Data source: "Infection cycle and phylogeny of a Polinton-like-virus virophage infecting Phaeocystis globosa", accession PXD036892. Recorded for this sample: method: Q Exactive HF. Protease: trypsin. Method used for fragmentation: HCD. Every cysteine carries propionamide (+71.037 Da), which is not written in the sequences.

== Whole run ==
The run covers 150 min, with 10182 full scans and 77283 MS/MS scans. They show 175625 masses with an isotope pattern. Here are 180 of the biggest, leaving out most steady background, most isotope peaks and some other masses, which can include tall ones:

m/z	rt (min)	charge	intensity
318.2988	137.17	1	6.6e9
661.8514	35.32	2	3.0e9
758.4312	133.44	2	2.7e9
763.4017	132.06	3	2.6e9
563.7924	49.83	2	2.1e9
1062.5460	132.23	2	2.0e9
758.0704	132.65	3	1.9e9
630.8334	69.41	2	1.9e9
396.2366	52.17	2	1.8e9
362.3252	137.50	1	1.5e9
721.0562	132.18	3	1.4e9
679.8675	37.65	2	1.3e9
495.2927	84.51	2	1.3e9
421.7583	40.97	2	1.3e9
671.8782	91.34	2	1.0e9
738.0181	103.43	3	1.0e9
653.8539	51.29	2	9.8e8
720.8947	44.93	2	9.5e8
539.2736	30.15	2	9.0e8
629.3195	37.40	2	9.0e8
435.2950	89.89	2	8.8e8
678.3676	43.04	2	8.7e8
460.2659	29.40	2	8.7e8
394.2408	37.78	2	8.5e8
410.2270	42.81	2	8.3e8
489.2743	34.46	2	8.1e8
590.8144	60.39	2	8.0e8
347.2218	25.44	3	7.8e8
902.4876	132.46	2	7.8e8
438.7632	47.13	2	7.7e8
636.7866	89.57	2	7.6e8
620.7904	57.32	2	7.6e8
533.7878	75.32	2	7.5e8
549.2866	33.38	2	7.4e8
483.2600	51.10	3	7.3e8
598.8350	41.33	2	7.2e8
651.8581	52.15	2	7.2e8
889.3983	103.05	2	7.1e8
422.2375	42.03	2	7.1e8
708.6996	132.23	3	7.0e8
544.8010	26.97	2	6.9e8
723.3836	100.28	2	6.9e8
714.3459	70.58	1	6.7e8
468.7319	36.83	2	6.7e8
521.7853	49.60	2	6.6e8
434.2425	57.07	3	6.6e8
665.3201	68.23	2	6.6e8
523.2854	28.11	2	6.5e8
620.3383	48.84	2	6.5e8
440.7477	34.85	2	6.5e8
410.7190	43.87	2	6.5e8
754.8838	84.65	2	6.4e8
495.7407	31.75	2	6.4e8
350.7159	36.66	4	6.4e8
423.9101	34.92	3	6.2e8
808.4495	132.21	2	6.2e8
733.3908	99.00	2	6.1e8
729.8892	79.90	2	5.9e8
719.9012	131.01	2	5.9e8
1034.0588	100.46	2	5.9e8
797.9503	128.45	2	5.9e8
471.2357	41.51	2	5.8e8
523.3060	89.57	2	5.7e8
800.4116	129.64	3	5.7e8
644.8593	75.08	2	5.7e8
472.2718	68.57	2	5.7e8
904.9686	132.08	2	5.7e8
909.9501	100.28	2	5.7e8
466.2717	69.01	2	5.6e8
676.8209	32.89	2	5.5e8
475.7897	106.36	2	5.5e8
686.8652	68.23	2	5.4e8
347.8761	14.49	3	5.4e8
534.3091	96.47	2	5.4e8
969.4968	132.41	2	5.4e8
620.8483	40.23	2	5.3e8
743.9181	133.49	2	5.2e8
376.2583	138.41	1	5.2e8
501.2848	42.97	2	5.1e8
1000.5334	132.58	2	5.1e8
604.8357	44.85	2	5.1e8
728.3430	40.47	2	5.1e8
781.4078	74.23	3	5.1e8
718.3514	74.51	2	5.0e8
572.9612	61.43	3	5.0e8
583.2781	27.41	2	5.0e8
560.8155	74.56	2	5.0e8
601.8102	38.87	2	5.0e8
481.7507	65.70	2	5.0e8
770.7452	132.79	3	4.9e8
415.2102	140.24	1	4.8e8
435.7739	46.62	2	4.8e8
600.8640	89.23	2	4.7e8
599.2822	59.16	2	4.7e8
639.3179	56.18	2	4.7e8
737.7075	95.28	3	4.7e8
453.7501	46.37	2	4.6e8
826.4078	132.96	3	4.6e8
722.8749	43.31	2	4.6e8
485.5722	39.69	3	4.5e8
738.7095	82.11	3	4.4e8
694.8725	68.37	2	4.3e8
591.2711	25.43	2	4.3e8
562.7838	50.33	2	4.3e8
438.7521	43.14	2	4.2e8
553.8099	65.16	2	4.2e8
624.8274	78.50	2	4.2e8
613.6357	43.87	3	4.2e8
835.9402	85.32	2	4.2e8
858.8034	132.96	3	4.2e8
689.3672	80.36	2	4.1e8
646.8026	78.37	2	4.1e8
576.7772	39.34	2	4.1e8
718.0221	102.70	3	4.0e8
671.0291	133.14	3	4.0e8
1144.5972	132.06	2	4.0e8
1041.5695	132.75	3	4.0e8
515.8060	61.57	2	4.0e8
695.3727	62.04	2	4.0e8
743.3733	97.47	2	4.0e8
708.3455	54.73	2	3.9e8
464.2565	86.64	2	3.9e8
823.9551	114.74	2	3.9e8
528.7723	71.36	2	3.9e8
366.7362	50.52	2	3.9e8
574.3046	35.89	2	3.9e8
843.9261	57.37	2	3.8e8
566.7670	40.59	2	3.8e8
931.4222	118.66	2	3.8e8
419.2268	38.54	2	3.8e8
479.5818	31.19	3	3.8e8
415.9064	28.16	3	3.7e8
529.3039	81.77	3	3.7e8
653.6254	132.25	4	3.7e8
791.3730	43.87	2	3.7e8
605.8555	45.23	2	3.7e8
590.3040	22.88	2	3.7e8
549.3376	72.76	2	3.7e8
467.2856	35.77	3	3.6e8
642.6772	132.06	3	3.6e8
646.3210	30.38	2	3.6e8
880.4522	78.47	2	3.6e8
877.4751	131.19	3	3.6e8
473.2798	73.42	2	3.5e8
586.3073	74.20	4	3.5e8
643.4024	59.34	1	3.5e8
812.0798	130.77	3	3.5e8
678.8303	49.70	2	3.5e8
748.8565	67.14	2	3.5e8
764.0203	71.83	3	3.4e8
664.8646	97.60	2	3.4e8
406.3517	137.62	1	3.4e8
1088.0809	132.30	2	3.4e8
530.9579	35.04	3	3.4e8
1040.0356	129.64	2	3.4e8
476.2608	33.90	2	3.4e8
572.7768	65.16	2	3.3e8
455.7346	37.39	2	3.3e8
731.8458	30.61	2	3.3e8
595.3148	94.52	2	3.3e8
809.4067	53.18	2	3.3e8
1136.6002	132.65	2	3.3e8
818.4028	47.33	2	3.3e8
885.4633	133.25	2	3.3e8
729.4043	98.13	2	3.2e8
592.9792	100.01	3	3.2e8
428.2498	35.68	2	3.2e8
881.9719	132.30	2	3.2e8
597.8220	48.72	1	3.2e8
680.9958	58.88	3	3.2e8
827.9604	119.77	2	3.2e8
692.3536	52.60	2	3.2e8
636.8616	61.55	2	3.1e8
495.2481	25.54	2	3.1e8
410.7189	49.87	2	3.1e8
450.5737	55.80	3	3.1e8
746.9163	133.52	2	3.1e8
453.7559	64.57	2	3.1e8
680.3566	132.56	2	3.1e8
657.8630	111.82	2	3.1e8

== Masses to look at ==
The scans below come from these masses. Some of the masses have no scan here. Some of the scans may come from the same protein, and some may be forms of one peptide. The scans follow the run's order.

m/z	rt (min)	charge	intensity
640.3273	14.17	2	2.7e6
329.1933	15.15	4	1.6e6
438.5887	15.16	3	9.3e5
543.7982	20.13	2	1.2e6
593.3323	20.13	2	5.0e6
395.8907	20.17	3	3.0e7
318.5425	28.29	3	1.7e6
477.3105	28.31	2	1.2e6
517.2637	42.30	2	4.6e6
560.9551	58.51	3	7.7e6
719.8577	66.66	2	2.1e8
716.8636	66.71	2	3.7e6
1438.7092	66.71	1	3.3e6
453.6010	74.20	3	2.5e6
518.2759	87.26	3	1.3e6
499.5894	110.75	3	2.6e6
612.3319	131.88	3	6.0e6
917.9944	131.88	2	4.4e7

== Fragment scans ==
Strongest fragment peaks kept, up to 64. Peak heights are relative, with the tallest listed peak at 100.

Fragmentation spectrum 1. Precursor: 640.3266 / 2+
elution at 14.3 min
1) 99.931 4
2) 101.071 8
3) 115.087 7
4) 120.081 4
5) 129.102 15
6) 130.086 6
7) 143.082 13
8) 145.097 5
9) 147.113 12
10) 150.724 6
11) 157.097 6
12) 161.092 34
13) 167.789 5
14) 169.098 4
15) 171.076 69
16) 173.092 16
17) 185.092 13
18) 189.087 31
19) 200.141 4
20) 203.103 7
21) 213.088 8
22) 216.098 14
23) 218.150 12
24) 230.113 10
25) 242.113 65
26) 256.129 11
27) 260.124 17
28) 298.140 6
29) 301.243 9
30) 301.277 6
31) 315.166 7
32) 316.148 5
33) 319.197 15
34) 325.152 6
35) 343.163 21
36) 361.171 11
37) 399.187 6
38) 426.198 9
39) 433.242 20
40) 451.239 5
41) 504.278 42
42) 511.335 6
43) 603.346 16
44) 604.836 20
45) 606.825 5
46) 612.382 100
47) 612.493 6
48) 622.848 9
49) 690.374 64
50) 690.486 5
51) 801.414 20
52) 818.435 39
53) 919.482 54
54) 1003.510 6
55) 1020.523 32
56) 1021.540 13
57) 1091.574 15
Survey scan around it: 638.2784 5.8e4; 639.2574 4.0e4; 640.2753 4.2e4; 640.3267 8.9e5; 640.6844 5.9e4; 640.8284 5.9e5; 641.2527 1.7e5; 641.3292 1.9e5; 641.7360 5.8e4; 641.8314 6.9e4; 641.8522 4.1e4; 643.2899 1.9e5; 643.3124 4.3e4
Ranking: {"TSATTQSVANTAK": "99%"}
What each peak is:
- b2-H2O, 171.076
- b3-H2O, 242.113
- y7, 690.374
- y9, 919.482
- y5, 504.278
- y8, 818.435
- a2, 161.092
- y10, 1020.523
- b2, 189.087
- b4-H2O, 343.163
- y8-NH3, 801.414
- y4, 433.242
- b3, 260.124
- AT internal, 173.092
- y6, 603.346
- y1-H2O, 129.102
- y3, 319.197
- y11, 1091.574
- QS internal, 216.098
- TT-H2O internal, 185.092
- y2, 218.150
- y1, 147.113
- b4, 361.171
- TQ internal, 230.113
- immonium Q, 101.071
- QSV internal, 315.166
- TT internal, 203.103
- y1-NH3, 130.086
- y10-NH3, 1003.510
- AT-CO internal, 145.097
- y9-H2O^2+, 451.239
- y2-H2O, 200.141

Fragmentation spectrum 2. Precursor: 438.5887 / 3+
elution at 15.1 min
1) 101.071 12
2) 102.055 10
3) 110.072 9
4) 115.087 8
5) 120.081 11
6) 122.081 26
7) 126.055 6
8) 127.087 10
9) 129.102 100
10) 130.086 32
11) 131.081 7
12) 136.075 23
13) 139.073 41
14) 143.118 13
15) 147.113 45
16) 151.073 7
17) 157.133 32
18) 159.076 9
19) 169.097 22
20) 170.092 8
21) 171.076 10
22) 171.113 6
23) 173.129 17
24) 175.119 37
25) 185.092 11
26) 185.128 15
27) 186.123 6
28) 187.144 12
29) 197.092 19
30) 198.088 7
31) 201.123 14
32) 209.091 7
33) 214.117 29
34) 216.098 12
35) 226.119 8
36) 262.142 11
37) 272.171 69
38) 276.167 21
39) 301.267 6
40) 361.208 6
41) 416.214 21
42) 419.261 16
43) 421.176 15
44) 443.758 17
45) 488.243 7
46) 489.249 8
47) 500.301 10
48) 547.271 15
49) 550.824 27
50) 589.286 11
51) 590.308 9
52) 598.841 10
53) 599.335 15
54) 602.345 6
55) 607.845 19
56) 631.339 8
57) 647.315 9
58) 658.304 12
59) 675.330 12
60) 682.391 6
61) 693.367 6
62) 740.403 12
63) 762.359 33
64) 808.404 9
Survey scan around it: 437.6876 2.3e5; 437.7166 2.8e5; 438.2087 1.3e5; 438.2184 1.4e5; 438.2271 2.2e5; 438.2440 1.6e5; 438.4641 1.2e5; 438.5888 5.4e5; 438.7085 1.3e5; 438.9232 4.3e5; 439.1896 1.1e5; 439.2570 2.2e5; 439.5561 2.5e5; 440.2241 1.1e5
Ranking: {"VNTLVRPDGSKK": "99%"}
What each peak is:
- y1-H2O, 129.102
- y1, 147.113
- y1-NH3, 130.086
- b2, 214.117
- y10^2+, 550.824
- y11^2+, 607.845
- b2-NH3, 197.092
- y8^2+, 443.758
- y4, 419.261
- y11-NH3^2+, 599.335
- y11-H2O^2+, 598.841
- y9^2+, 500.301
- y6, 631.339
- a2, 186.123

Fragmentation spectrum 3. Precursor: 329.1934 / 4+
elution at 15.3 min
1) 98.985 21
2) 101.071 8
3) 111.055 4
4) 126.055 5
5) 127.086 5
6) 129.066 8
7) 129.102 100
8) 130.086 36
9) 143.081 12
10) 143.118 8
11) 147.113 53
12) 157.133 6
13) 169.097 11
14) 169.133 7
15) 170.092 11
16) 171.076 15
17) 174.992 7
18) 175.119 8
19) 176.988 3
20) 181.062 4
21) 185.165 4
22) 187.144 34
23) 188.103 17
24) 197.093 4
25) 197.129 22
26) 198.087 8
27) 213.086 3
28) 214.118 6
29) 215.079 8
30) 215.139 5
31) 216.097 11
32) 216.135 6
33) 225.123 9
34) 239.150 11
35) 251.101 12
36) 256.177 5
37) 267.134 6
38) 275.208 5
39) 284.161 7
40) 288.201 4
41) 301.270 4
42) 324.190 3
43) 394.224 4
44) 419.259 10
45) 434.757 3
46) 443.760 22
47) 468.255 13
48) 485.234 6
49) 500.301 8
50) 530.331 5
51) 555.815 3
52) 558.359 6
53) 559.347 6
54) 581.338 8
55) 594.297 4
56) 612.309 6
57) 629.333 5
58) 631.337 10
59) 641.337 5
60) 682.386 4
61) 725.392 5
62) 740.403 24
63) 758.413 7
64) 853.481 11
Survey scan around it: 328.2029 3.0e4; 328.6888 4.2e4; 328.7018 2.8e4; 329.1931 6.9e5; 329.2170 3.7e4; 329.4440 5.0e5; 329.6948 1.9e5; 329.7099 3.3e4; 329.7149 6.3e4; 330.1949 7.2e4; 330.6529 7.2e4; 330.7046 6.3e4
Same neutral mass as scan 2, at another charge and at about the same time. The peaks in common include scan 2's b2, y1, y4, y6, y8^2+ and y9^2+.
Ranking: {"VNTLVRPDGSKK": "99%"}
What each peak is:
- y1-H2O, 129.102
- y1, 147.113
- y1-NH3, 130.086
- y8^2+, 443.760
- b9-NH3^2+, 468.255
- y4, 419.259
- y6, 631.337
- y9^2+, 500.301
- PDGSK internal, 485.234
- b2, 214.118
- y2, 275.208
- y7^2+, 394.224
- b2-NH3, 197.093
- y8-H2O^2+, 434.757

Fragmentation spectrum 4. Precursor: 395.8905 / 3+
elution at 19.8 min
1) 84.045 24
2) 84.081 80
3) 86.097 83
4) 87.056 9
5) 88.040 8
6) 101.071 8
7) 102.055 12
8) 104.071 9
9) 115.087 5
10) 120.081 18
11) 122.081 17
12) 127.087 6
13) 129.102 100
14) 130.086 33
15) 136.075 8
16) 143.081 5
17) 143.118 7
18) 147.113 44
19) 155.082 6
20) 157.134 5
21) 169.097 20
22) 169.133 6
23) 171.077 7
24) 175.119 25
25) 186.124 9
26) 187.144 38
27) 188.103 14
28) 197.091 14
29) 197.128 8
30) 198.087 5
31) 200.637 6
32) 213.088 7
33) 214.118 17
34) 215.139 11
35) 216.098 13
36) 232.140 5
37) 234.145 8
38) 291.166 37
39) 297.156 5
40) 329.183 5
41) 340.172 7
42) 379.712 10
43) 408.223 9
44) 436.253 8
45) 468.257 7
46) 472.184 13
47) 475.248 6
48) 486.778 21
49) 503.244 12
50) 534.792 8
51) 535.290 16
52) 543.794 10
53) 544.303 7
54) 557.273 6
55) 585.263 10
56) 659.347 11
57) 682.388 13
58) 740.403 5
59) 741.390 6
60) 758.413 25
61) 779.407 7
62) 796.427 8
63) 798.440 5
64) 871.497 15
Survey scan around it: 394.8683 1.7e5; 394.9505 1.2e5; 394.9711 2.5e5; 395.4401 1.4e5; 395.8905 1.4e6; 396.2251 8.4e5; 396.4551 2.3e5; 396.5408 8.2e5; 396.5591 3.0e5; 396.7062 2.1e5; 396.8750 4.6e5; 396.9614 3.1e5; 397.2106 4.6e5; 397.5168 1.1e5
Relative to scan 2, this peptide measures about 128.09 Da lighter. Shared peaks include that scan's b2 and y1. Moved by the same mass, divided by the ion's charge: that scan's y4 to 291.166 (y3 here), y6 to 503.244 (y5 here), y8^2+ to 379.712 (y7^2+ here), y9^2+ to 436.253 (y8^2+ here), y10^2+ to 486.778 (y9^2+ here).
Ranking: {"VNTLVRPDGSK": "99%"}
What each peak is:
- y1-H2O, 129.102
- immonium L/I, 86.097
- immonium K-NH3, 84.081
- y1, 147.113
- TL-CO internal, 187.144
- y3, 291.166
- y1-NH3, 130.086
- y7, 758.413
- y9^2+, 486.778
- b2, 214.118
- y10-NH3^2+, 535.290
- y8, 871.497
- b2-NH3, 197.091
- NT-CO internal, 188.103
- NT internal, 216.098
- y5, 503.244
- TL internal, 215.139
- y6, 659.347
- y7^2+, 379.712
- y10^2+, 543.794
- immonium N, 87.056
- a2, 186.124
- immonium D, 88.040
- y2, 234.145
- y10-H2O^2+, 534.792
- TL-H2O internal, 197.128
- y8^2+, 436.253
- VRPD internal, 468.257
- PD internal, 213.088
- y7-NH3, 741.390
- b3-H2O, 297.156
- NTL internal, 329.183
- y7-H2O, 740.403
- NT-H2O internal, 198.087

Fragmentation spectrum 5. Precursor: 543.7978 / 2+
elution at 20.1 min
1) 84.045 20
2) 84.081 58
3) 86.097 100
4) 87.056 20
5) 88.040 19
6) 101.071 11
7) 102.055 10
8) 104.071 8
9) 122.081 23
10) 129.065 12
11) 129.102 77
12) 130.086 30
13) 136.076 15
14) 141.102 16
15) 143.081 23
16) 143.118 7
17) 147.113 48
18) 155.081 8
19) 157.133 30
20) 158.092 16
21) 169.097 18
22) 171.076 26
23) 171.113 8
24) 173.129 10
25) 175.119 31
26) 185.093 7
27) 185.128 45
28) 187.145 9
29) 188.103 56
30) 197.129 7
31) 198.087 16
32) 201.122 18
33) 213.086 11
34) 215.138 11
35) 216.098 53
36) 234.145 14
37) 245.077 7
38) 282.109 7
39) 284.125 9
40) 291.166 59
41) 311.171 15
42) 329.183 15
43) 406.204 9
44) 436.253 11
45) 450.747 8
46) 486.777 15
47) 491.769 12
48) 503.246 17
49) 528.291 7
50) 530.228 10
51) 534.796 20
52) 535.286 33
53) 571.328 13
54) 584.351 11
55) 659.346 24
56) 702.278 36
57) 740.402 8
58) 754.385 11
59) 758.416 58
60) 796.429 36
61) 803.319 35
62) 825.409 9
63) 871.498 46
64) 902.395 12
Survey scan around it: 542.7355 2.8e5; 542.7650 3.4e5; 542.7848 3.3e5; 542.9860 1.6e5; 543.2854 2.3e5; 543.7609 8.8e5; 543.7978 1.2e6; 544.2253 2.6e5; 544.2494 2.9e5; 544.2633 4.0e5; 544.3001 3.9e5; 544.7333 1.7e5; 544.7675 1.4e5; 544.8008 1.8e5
Compared with scan 4, the neutral mass is about 99.07 Da lighter. The peaks in common include that scan's y2, y3, y5, y6, y7, y8, y8^2+ and y9^2+.
Ranking: {"NTLVRPDGSK": "99%"}
What each peak is:
- immonium L/I, 86.097
- y1-H2O, 129.102
- y3, 291.166
- immonium K-NH3, 84.081
- y7, 758.416
- a2, 188.103
- b2, 216.098
- y1, 147.113
- y8, 871.498
- b7, 796.429
- p-NH3^2+, 535.286
- y1-NH3, 130.086
- y6, 659.346
- a1, 87.056
- p-H2O^2+, 534.796
- immonium D, 88.040
- y5, 503.246
- b2-H2O, 198.087
- b3, 329.183
- b3-H2O, 311.171
- y9^2+, 486.777
- y2, 234.145
- TL internal, 215.138
- y8^2+, 436.253
- PD internal, 213.086
- b5, 584.351
- TL-CO internal, 187.145
- y7-H2O, 740.402
- PD-CO internal, 185.093
- TL-H2O internal, 197.129

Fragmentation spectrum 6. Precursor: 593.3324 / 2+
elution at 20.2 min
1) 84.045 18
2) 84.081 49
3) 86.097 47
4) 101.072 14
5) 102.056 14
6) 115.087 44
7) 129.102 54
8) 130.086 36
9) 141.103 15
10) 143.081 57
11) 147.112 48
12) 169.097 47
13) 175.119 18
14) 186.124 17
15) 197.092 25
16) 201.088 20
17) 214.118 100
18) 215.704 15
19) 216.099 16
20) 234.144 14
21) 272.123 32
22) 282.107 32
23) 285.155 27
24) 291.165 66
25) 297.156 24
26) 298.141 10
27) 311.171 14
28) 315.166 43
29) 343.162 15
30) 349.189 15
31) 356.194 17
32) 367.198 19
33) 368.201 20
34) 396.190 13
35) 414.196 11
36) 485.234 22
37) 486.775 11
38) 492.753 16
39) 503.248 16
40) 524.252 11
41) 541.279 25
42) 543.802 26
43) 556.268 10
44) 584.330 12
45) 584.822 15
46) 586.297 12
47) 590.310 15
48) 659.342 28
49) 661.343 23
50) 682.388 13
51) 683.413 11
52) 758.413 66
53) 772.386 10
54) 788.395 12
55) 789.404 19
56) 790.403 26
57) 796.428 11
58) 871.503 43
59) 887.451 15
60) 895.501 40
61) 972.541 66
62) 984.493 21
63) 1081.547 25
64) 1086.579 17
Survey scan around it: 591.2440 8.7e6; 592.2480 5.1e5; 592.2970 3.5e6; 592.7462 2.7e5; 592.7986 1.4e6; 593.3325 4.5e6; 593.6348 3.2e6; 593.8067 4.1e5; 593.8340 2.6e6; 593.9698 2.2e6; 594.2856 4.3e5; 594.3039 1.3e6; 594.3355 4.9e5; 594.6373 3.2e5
Same neutral mass as scan 4, in a different charge state and at about the same time. Shared peaks include scan 4's y2, y3, y5, y6, y7, y8, y9^2+ and y10^2+.
Ranking: {"VNTLVRPDGSK": "99%"}
What each peak is:
- b2, 214.118
- y3, 291.165
- y7, 758.413
- y9, 972.541
- y1-H2O, 129.102
- immonium K-NH3, 84.081
- y1, 147.112
- immonium L/I, 86.097
- b3, 315.166
- y8, 871.503
- b8, 895.501
- y1-NH3, 130.086
- y6, 659.342
- y10^2+, 543.802
- b2-NH3, 197.092
- b3-H2O, 297.156
- y5-H2O, 485.234
- y10, 1086.579
- a2, 186.124
- NT internal, 216.099
- y5, 503.248
- p-NH3^2+, 584.822
- y2, 234.144
- p-H2O^2+, 584.330
- y9^2+, 486.775
- b6, 683.413
- b3-NH3, 298.141

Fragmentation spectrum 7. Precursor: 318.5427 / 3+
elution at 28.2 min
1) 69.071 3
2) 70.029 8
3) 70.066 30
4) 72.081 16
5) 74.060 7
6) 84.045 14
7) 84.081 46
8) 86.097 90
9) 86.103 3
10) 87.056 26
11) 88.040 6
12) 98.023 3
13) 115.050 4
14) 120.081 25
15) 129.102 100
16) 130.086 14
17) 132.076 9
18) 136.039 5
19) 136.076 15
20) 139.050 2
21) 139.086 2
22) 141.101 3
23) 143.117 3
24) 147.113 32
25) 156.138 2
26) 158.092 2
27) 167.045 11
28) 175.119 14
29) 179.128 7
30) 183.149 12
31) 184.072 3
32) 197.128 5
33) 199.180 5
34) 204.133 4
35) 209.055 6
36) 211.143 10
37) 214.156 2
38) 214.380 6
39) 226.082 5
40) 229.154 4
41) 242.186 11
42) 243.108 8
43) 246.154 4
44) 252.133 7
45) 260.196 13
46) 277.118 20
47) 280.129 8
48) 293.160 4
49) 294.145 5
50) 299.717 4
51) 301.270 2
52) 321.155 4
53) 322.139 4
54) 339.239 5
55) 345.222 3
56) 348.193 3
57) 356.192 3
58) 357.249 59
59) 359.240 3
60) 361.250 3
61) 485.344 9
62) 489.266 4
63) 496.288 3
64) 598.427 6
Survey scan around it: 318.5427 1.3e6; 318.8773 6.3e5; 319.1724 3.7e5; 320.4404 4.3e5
Ranking: {"NQILKPLK": "99%"}
What each peak is:
- y1-H2O, 129.102
- immonium L/I, 86.097
- y3, 357.249
- immonium K-NH3, 84.081
- y1, 147.113
- immonium P, 70.066
- a1, 87.056
- immonium Q-NH3, 84.045
- y1-NH3, 130.086
- y2, 260.196
- PL-CO internal, 183.149
- y2-H2O, 242.186
- PL internal, 211.143
- y4, 485.344
- b2, 243.108
- y1^2+, 74.060
- y3^2+, 179.128
- y5, 598.427
- b2-NH3, 226.082
- y3-H2O, 339.239
- y5^2+, 299.717
- b3, 356.192

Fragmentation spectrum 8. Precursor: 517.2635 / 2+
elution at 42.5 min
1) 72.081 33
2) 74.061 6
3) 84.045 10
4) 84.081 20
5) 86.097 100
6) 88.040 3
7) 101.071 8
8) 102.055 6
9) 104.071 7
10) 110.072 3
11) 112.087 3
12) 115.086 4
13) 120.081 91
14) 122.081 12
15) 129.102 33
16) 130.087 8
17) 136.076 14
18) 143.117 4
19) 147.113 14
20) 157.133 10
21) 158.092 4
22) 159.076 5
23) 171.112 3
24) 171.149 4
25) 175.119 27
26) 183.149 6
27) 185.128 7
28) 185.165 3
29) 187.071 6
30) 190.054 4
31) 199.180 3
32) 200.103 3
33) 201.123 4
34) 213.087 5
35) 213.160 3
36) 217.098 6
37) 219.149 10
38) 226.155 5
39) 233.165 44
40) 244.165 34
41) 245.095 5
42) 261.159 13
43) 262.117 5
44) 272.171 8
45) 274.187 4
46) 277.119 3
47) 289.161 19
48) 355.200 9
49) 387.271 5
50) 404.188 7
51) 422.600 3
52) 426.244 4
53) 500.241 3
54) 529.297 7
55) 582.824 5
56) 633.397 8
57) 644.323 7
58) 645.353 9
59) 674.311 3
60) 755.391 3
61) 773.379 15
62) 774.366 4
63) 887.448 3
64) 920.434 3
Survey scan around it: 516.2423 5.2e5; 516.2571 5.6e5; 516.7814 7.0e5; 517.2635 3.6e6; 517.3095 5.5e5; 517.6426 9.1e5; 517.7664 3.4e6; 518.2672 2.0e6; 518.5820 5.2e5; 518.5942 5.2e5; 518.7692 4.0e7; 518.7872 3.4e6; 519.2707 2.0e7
Ranking: {"LFEDGVEPK": "95%"}
What each peak is:
- immonium L/I, 86.097
- immonium F, 120.081
- a2, 233.165
- y2, 244.165
- y1-H2O, 129.102
- immonium V, 72.081
- immonium K-NH3, 84.081
- y1, 147.113
- b2, 261.159
- immonium E-H2O, 84.045
- y3-H2O, 355.200
- y1-NH3, 130.087
- y6, 644.323
- y5, 529.297
- immonium E, 102.055
- y2-H2O, 226.155
- y8, 920.434
- FE internal, 277.119
- immonium D, 88.040

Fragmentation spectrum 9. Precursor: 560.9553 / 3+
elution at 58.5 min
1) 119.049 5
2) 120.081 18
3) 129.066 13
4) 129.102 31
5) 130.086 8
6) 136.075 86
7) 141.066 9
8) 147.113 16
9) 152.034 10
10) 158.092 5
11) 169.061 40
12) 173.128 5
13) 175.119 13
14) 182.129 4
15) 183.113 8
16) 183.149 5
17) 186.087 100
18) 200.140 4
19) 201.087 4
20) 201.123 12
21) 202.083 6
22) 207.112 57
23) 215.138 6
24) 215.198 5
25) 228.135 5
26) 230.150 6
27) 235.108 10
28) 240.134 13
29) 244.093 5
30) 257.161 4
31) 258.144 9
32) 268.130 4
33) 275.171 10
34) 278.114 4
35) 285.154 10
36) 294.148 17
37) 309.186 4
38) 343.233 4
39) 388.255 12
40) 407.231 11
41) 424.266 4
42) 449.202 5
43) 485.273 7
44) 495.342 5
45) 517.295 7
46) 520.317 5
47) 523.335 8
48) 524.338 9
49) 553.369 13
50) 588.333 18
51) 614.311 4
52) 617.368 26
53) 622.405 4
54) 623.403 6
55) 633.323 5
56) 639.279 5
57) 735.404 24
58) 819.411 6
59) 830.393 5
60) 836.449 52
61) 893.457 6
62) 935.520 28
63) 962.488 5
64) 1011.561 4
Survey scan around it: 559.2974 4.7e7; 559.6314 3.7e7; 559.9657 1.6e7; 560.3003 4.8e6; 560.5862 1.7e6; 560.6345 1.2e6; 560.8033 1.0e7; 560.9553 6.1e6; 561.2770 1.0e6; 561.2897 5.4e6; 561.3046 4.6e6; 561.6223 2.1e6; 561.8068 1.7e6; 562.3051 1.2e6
Ranking: unidentified

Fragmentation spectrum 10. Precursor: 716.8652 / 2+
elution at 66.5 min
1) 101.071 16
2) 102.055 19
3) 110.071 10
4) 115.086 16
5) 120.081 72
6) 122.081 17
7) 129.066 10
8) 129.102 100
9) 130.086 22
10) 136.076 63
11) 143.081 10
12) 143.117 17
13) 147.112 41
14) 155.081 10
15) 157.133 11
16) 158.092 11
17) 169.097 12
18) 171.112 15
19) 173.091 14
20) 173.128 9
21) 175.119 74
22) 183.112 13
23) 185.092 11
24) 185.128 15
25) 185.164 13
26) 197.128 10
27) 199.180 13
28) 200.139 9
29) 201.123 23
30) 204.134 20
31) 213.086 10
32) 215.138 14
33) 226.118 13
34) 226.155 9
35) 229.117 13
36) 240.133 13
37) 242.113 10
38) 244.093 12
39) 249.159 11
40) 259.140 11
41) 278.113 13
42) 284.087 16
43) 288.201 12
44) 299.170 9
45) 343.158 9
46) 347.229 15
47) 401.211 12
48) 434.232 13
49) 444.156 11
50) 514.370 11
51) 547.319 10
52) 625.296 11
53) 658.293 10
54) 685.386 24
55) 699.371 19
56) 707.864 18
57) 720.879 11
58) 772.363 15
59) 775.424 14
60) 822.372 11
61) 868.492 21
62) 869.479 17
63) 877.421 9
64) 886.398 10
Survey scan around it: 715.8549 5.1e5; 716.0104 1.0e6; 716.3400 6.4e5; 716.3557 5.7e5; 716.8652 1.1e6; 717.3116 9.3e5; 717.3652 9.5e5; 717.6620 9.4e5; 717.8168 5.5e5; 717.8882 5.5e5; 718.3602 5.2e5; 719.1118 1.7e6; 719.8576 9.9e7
Ranking: no reliable match

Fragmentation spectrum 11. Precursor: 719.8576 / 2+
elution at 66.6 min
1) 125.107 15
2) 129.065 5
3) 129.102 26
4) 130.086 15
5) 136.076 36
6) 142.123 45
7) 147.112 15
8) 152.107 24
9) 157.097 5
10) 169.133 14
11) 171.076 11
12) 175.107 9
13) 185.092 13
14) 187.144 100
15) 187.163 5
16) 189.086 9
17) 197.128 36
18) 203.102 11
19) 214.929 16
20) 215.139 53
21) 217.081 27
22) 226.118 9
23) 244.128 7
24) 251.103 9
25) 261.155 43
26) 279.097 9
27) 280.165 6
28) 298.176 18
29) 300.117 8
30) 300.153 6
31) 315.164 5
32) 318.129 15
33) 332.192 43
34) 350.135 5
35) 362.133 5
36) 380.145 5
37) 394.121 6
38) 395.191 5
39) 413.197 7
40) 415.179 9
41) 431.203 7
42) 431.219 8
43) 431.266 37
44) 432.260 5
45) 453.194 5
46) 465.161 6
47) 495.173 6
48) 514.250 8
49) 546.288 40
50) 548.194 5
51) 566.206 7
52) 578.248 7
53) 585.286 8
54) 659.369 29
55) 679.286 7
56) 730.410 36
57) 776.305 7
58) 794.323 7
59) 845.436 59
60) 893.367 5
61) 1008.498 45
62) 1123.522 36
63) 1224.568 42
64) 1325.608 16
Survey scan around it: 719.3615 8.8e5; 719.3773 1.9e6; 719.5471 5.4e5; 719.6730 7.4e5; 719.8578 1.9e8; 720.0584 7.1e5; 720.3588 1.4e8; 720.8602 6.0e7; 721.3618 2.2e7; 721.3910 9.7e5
Ranking: {"LTTDYDALDVANK": "99%"}
What each peak is:
- a2, 187.144
- y8, 845.436
- b2, 215.139
- y9, 1008.498
- y3, 332.192
- y2, 261.155
- y11, 1224.568
- y5, 546.288
- y4, 431.266
- y10, 1123.522
- immonium Y, 136.076
- b2-H2O, 197.128
- y7, 730.410
- y6, 659.369
- TD internal, 217.081
- y1-H2O, 129.102
- b3-H2O, 298.176
- y12, 1325.608
- y1-NH3, 130.086
- TTD internal, 318.129
- y1, 147.112
- TT-H2O internal, 185.092
- TT internal, 203.102
- DALD internal, 415.179
- TT-CO internal, 175.107
- DY internal, 279.097
- DY-CO internal, 251.103
- TD-CO internal, 189.086
- TTD-H2O internal, 300.117
- b4, 431.219
- y2-NH3, 244.128
- b4-H2O, 413.197
- TDYD internal, 495.173
- DAL internal, 300.153
- DYD internal, 394.121
- DYDA internal, 465.161
- y3-NH3, 315.164
- YDA internal, 350.135
- TDY-H2O internal, 362.133
- TDY internal, 380.145

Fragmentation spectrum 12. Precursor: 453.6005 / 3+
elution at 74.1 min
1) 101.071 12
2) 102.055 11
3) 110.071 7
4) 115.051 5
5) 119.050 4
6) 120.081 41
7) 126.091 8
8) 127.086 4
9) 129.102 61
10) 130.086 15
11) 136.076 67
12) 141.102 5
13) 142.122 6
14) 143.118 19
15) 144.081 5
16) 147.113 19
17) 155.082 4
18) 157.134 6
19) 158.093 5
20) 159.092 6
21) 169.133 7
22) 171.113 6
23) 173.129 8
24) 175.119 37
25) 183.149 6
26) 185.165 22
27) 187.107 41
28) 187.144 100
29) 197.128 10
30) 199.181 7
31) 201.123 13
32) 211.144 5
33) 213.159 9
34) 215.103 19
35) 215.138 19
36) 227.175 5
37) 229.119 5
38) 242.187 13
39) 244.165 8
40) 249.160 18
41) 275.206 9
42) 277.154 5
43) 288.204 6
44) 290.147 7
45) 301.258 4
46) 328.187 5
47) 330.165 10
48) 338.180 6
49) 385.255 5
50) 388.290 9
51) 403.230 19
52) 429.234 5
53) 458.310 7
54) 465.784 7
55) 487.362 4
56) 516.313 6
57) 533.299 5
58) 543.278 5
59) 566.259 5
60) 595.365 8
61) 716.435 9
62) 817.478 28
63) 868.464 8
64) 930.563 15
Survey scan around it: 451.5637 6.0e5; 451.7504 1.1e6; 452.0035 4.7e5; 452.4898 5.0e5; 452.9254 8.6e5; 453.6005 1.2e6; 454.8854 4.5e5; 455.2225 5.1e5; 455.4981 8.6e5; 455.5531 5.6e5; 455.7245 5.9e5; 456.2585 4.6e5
Ranking: {"TLDVITNDVLKK": "99%"}
What each peak is:
- a2, 187.144
- y1-H2O, 129.102
- y7, 817.478
- b2, 215.138
- y1, 147.113
- y1-NH3, 130.086
- y8, 930.563
- b3, 330.165
- b2-H2O, 197.128
- y6, 716.435
- y3, 388.290
- y2, 275.206
- y8^2+, 465.784
- LDV internal, 328.187
- b4, 429.234
- y4, 487.362

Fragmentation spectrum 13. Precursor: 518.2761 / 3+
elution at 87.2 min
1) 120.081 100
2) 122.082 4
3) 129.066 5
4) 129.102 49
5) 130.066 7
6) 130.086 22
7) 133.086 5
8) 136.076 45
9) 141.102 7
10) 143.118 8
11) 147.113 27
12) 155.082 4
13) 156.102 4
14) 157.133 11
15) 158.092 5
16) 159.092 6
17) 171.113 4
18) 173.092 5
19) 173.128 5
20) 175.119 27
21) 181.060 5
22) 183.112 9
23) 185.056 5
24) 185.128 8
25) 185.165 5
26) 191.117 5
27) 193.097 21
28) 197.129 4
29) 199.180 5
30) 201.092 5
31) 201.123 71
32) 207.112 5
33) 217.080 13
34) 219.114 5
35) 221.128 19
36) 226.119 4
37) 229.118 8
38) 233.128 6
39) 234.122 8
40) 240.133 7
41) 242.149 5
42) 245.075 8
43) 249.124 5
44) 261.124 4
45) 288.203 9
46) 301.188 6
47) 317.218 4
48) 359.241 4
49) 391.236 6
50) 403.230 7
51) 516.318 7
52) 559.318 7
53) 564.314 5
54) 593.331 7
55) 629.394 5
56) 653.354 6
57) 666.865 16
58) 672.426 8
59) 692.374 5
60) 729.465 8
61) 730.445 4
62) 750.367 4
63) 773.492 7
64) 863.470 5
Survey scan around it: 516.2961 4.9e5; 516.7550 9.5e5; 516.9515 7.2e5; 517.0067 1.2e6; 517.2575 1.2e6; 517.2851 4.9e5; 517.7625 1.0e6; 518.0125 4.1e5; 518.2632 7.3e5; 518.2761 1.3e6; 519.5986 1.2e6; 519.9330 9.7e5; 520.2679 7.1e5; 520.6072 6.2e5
Ranking: {"GYFADRDVLLVER": "85%", "another sequence or form": "15%"}
What each peak is:
- immonium F, 120.081
- immonium Y, 136.076
- y1, 175.119
- a2, 193.097
- y11^2+, 666.865
- y10^2+, 593.331
- y4, 516.318
- y3, 403.230
- y1-NH3, 158.092
- y5, 629.394

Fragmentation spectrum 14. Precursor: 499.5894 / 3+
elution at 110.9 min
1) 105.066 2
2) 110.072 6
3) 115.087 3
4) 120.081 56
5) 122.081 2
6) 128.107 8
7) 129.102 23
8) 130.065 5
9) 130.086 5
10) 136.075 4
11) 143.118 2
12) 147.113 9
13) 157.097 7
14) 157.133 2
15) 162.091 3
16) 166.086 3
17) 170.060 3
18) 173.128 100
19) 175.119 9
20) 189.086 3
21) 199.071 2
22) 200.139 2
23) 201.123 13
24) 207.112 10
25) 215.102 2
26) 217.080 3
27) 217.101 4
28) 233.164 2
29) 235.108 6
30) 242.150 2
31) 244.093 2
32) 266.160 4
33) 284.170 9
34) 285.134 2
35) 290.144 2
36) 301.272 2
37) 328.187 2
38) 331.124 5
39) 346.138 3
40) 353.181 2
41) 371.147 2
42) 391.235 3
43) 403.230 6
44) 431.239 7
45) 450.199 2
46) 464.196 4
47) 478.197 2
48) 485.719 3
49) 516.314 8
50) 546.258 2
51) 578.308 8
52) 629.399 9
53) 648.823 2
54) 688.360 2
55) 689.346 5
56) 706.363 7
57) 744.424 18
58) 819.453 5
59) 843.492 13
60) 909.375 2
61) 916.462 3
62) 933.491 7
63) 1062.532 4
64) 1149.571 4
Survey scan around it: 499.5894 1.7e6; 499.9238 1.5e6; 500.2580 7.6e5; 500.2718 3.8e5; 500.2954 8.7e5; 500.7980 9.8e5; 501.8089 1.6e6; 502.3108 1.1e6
Ranking: {"SIFSENLQFFHK": "99%"}
What each peak is:
- a2, 173.128
- immonium F, 120.081
- y1-H2O, 129.102
- b2, 201.123
- FS-CO internal, 207.112
- y2, 284.170
- y1, 147.113
- y4, 578.308
- y7, 933.491
- y3, 431.239
- y5, 706.363
- immonium H, 110.072
- FS internal, 235.108
- y1-NH3, 130.086
- y5-NH3, 689.346
- SEN internal, 331.124
- y6, 819.453
- y2-H2O, 266.160
- y8, 1062.532
- y9, 1149.571
- SE-CO internal, 189.086
- SE internal, 217.080
- y7-NH3, 916.462
- b5-H2O, 546.258
- SE-H2O internal, 199.071
- FH internal, 285.134
- EN internal, 244.093
- y10^2+, 648.823
- LQ internal, 242.150

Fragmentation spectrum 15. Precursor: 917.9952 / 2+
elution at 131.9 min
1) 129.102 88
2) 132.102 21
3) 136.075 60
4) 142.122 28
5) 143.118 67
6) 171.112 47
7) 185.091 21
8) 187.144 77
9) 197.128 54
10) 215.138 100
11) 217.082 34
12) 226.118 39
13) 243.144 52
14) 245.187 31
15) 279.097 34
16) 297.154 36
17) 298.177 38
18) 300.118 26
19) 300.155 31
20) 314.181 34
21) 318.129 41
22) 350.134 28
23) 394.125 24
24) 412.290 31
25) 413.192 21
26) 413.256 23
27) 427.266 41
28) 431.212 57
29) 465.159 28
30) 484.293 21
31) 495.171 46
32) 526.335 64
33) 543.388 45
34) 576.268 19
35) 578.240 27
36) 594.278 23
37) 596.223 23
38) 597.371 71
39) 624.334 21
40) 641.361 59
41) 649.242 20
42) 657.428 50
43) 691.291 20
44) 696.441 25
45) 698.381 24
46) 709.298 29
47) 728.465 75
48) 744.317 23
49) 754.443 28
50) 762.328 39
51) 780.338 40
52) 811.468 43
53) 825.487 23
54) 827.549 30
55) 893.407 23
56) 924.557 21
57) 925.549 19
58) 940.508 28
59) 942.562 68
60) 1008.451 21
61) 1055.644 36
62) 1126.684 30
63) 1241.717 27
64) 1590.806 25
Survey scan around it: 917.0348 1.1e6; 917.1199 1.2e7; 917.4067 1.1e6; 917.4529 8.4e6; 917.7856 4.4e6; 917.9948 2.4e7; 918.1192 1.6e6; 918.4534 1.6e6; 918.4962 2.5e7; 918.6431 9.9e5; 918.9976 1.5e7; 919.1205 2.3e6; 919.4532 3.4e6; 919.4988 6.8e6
Against scan 11, this peptide measures about 396.28 Da heavier. Recurring here: scan 11's b2 and b4. Moved by the same mass: scan 11's y1 to 543.388 (y5 here), y2 to 657.428 (y6 here), y3 to 728.465 (y7 here), y5 to 942.562 (y9 here), y6 to 1055.644 (y10 here).
Ranking: {"LTTDYDALDVANKIGII": "99%"}
What each peak is:
- b2, 215.138
- a2, 187.144
- y7, 728.465
- y9, 942.562
- VA-CO internal, 143.118
- immonium Y, 136.075
- b4, 431.212
- b2-H2O, 197.128
- NK internal, 243.144
- y6, 657.428
- VA internal, 171.112
- TDYD internal, 495.171
- y5, 543.388
- TTD internal, 318.129
- ANKI internal, 427.266
- b7, 780.338
- b7-H2O, 762.328
- b3-H2O, 298.177
- y10, 1055.644
- DY internal, 279.097
- TD internal, 217.082
- ANK internal, 314.181
- y2, 245.187
- DAL internal, 300.155
- KIGI internal, 412.290
- y11, 1126.684
- b6, 709.298
- DYDA internal, 465.159
- YDA internal, 350.134
- y12, 1241.717
- TTD-H2O internal, 300.118
- b15, 1590.806
- DYD internal, 394.125
- b5, 594.278
- y1, 132.102
- b9, 1008.451
- y9-H2O, 924.557
- b6-H2O, 691.291
- y9-NH3, 925.549
- b5-H2O, 576.268

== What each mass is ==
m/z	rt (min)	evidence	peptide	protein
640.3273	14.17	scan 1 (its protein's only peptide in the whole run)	TSATTQSVANTAK	Sugar phosphate transporter domain-containing protein (A0A7S0HSB8) (rests on one peptide)
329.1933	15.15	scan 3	VNTLVRPDGSKK	Large ribosomal subunit protein uL23 N-terminal domain-containing protein (A0A7S0E9A1)
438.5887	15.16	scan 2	VNTLVRPDGSKK	Large ribosomal subunit protein uL23 N-terminal domain-containing protein (A0A7S0E9A1)
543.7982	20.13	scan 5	NTLVRPDGSK	Large ribosomal subunit protein uL23 N-terminal domain-containing protein (A0A7S0E9A1)
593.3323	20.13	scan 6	VNTLVRPDGSK	Large ribosomal subunit protein uL23 N-terminal domain-containing protein (A0A7S0E9A1)
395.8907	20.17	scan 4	VNTLVRPDGSK	Large ribosomal subunit protein uL23 N-terminal domain-containing protein (A0A7S0E9A1)
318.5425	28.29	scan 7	NQILKPLK	atp4
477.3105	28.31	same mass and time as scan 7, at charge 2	NQILKPLK	atp4
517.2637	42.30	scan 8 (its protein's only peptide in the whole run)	LFEDGVEPK	Calpain catalytic domain-containing protein (A0A7S0EDG1) (rests on one peptide)
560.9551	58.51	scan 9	unlabelled	-
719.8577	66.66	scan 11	LTTDYDALDVANK	Large ribosomal subunit protein uL23 N-terminal domain-containing protein (A0A7S0E9A1)
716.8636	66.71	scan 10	unlabelled	-
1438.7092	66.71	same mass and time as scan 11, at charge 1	LTTDYDALDVANK	Large ribosomal subunit protein uL23 N-terminal domain-containing protein (A0A7S0E9A1)
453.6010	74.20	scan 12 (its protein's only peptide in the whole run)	TLDVITNDVLKK	fructose-bisphosphatase (A0A7S0HLS7) (rests on one peptide)
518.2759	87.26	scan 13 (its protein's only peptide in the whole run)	GYFADRDVLLVER	Uncharacterized protein (A0A7S0EQN0) (rests on one peptide)
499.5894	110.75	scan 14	SIFSENLQFFHK	atp4
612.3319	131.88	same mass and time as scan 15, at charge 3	LTTDYDALDVANKIGII	Large ribosomal subunit protein uL23 N-terminal domain-containing protein (A0A7S0E9A1)
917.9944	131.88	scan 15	LTTDYDALDVANKIGII	Large ribosomal subunit protein uL23 N-terminal domain-containing protein (A0A7S0E9A1)

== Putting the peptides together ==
- Scans 2, 3, 4, 5, 6, 11 and 15: 5 peptides of Large ribosomal subunit protein uL23 N-terminal domain-containing protein (PANT1444_LOCUS4976, A0A7S0E9A1, Phaeocystis antarctica). These scans cover residues 115-126 and 131-147 of its 147 residues.
- Scans 7 and 14: 2 peptides of ATP synthase F0 subunit 4 (atp4, S5FNK7, Phaeocystis globosa). These scans cover residues 137-144 and 179-190 of its 197 residues.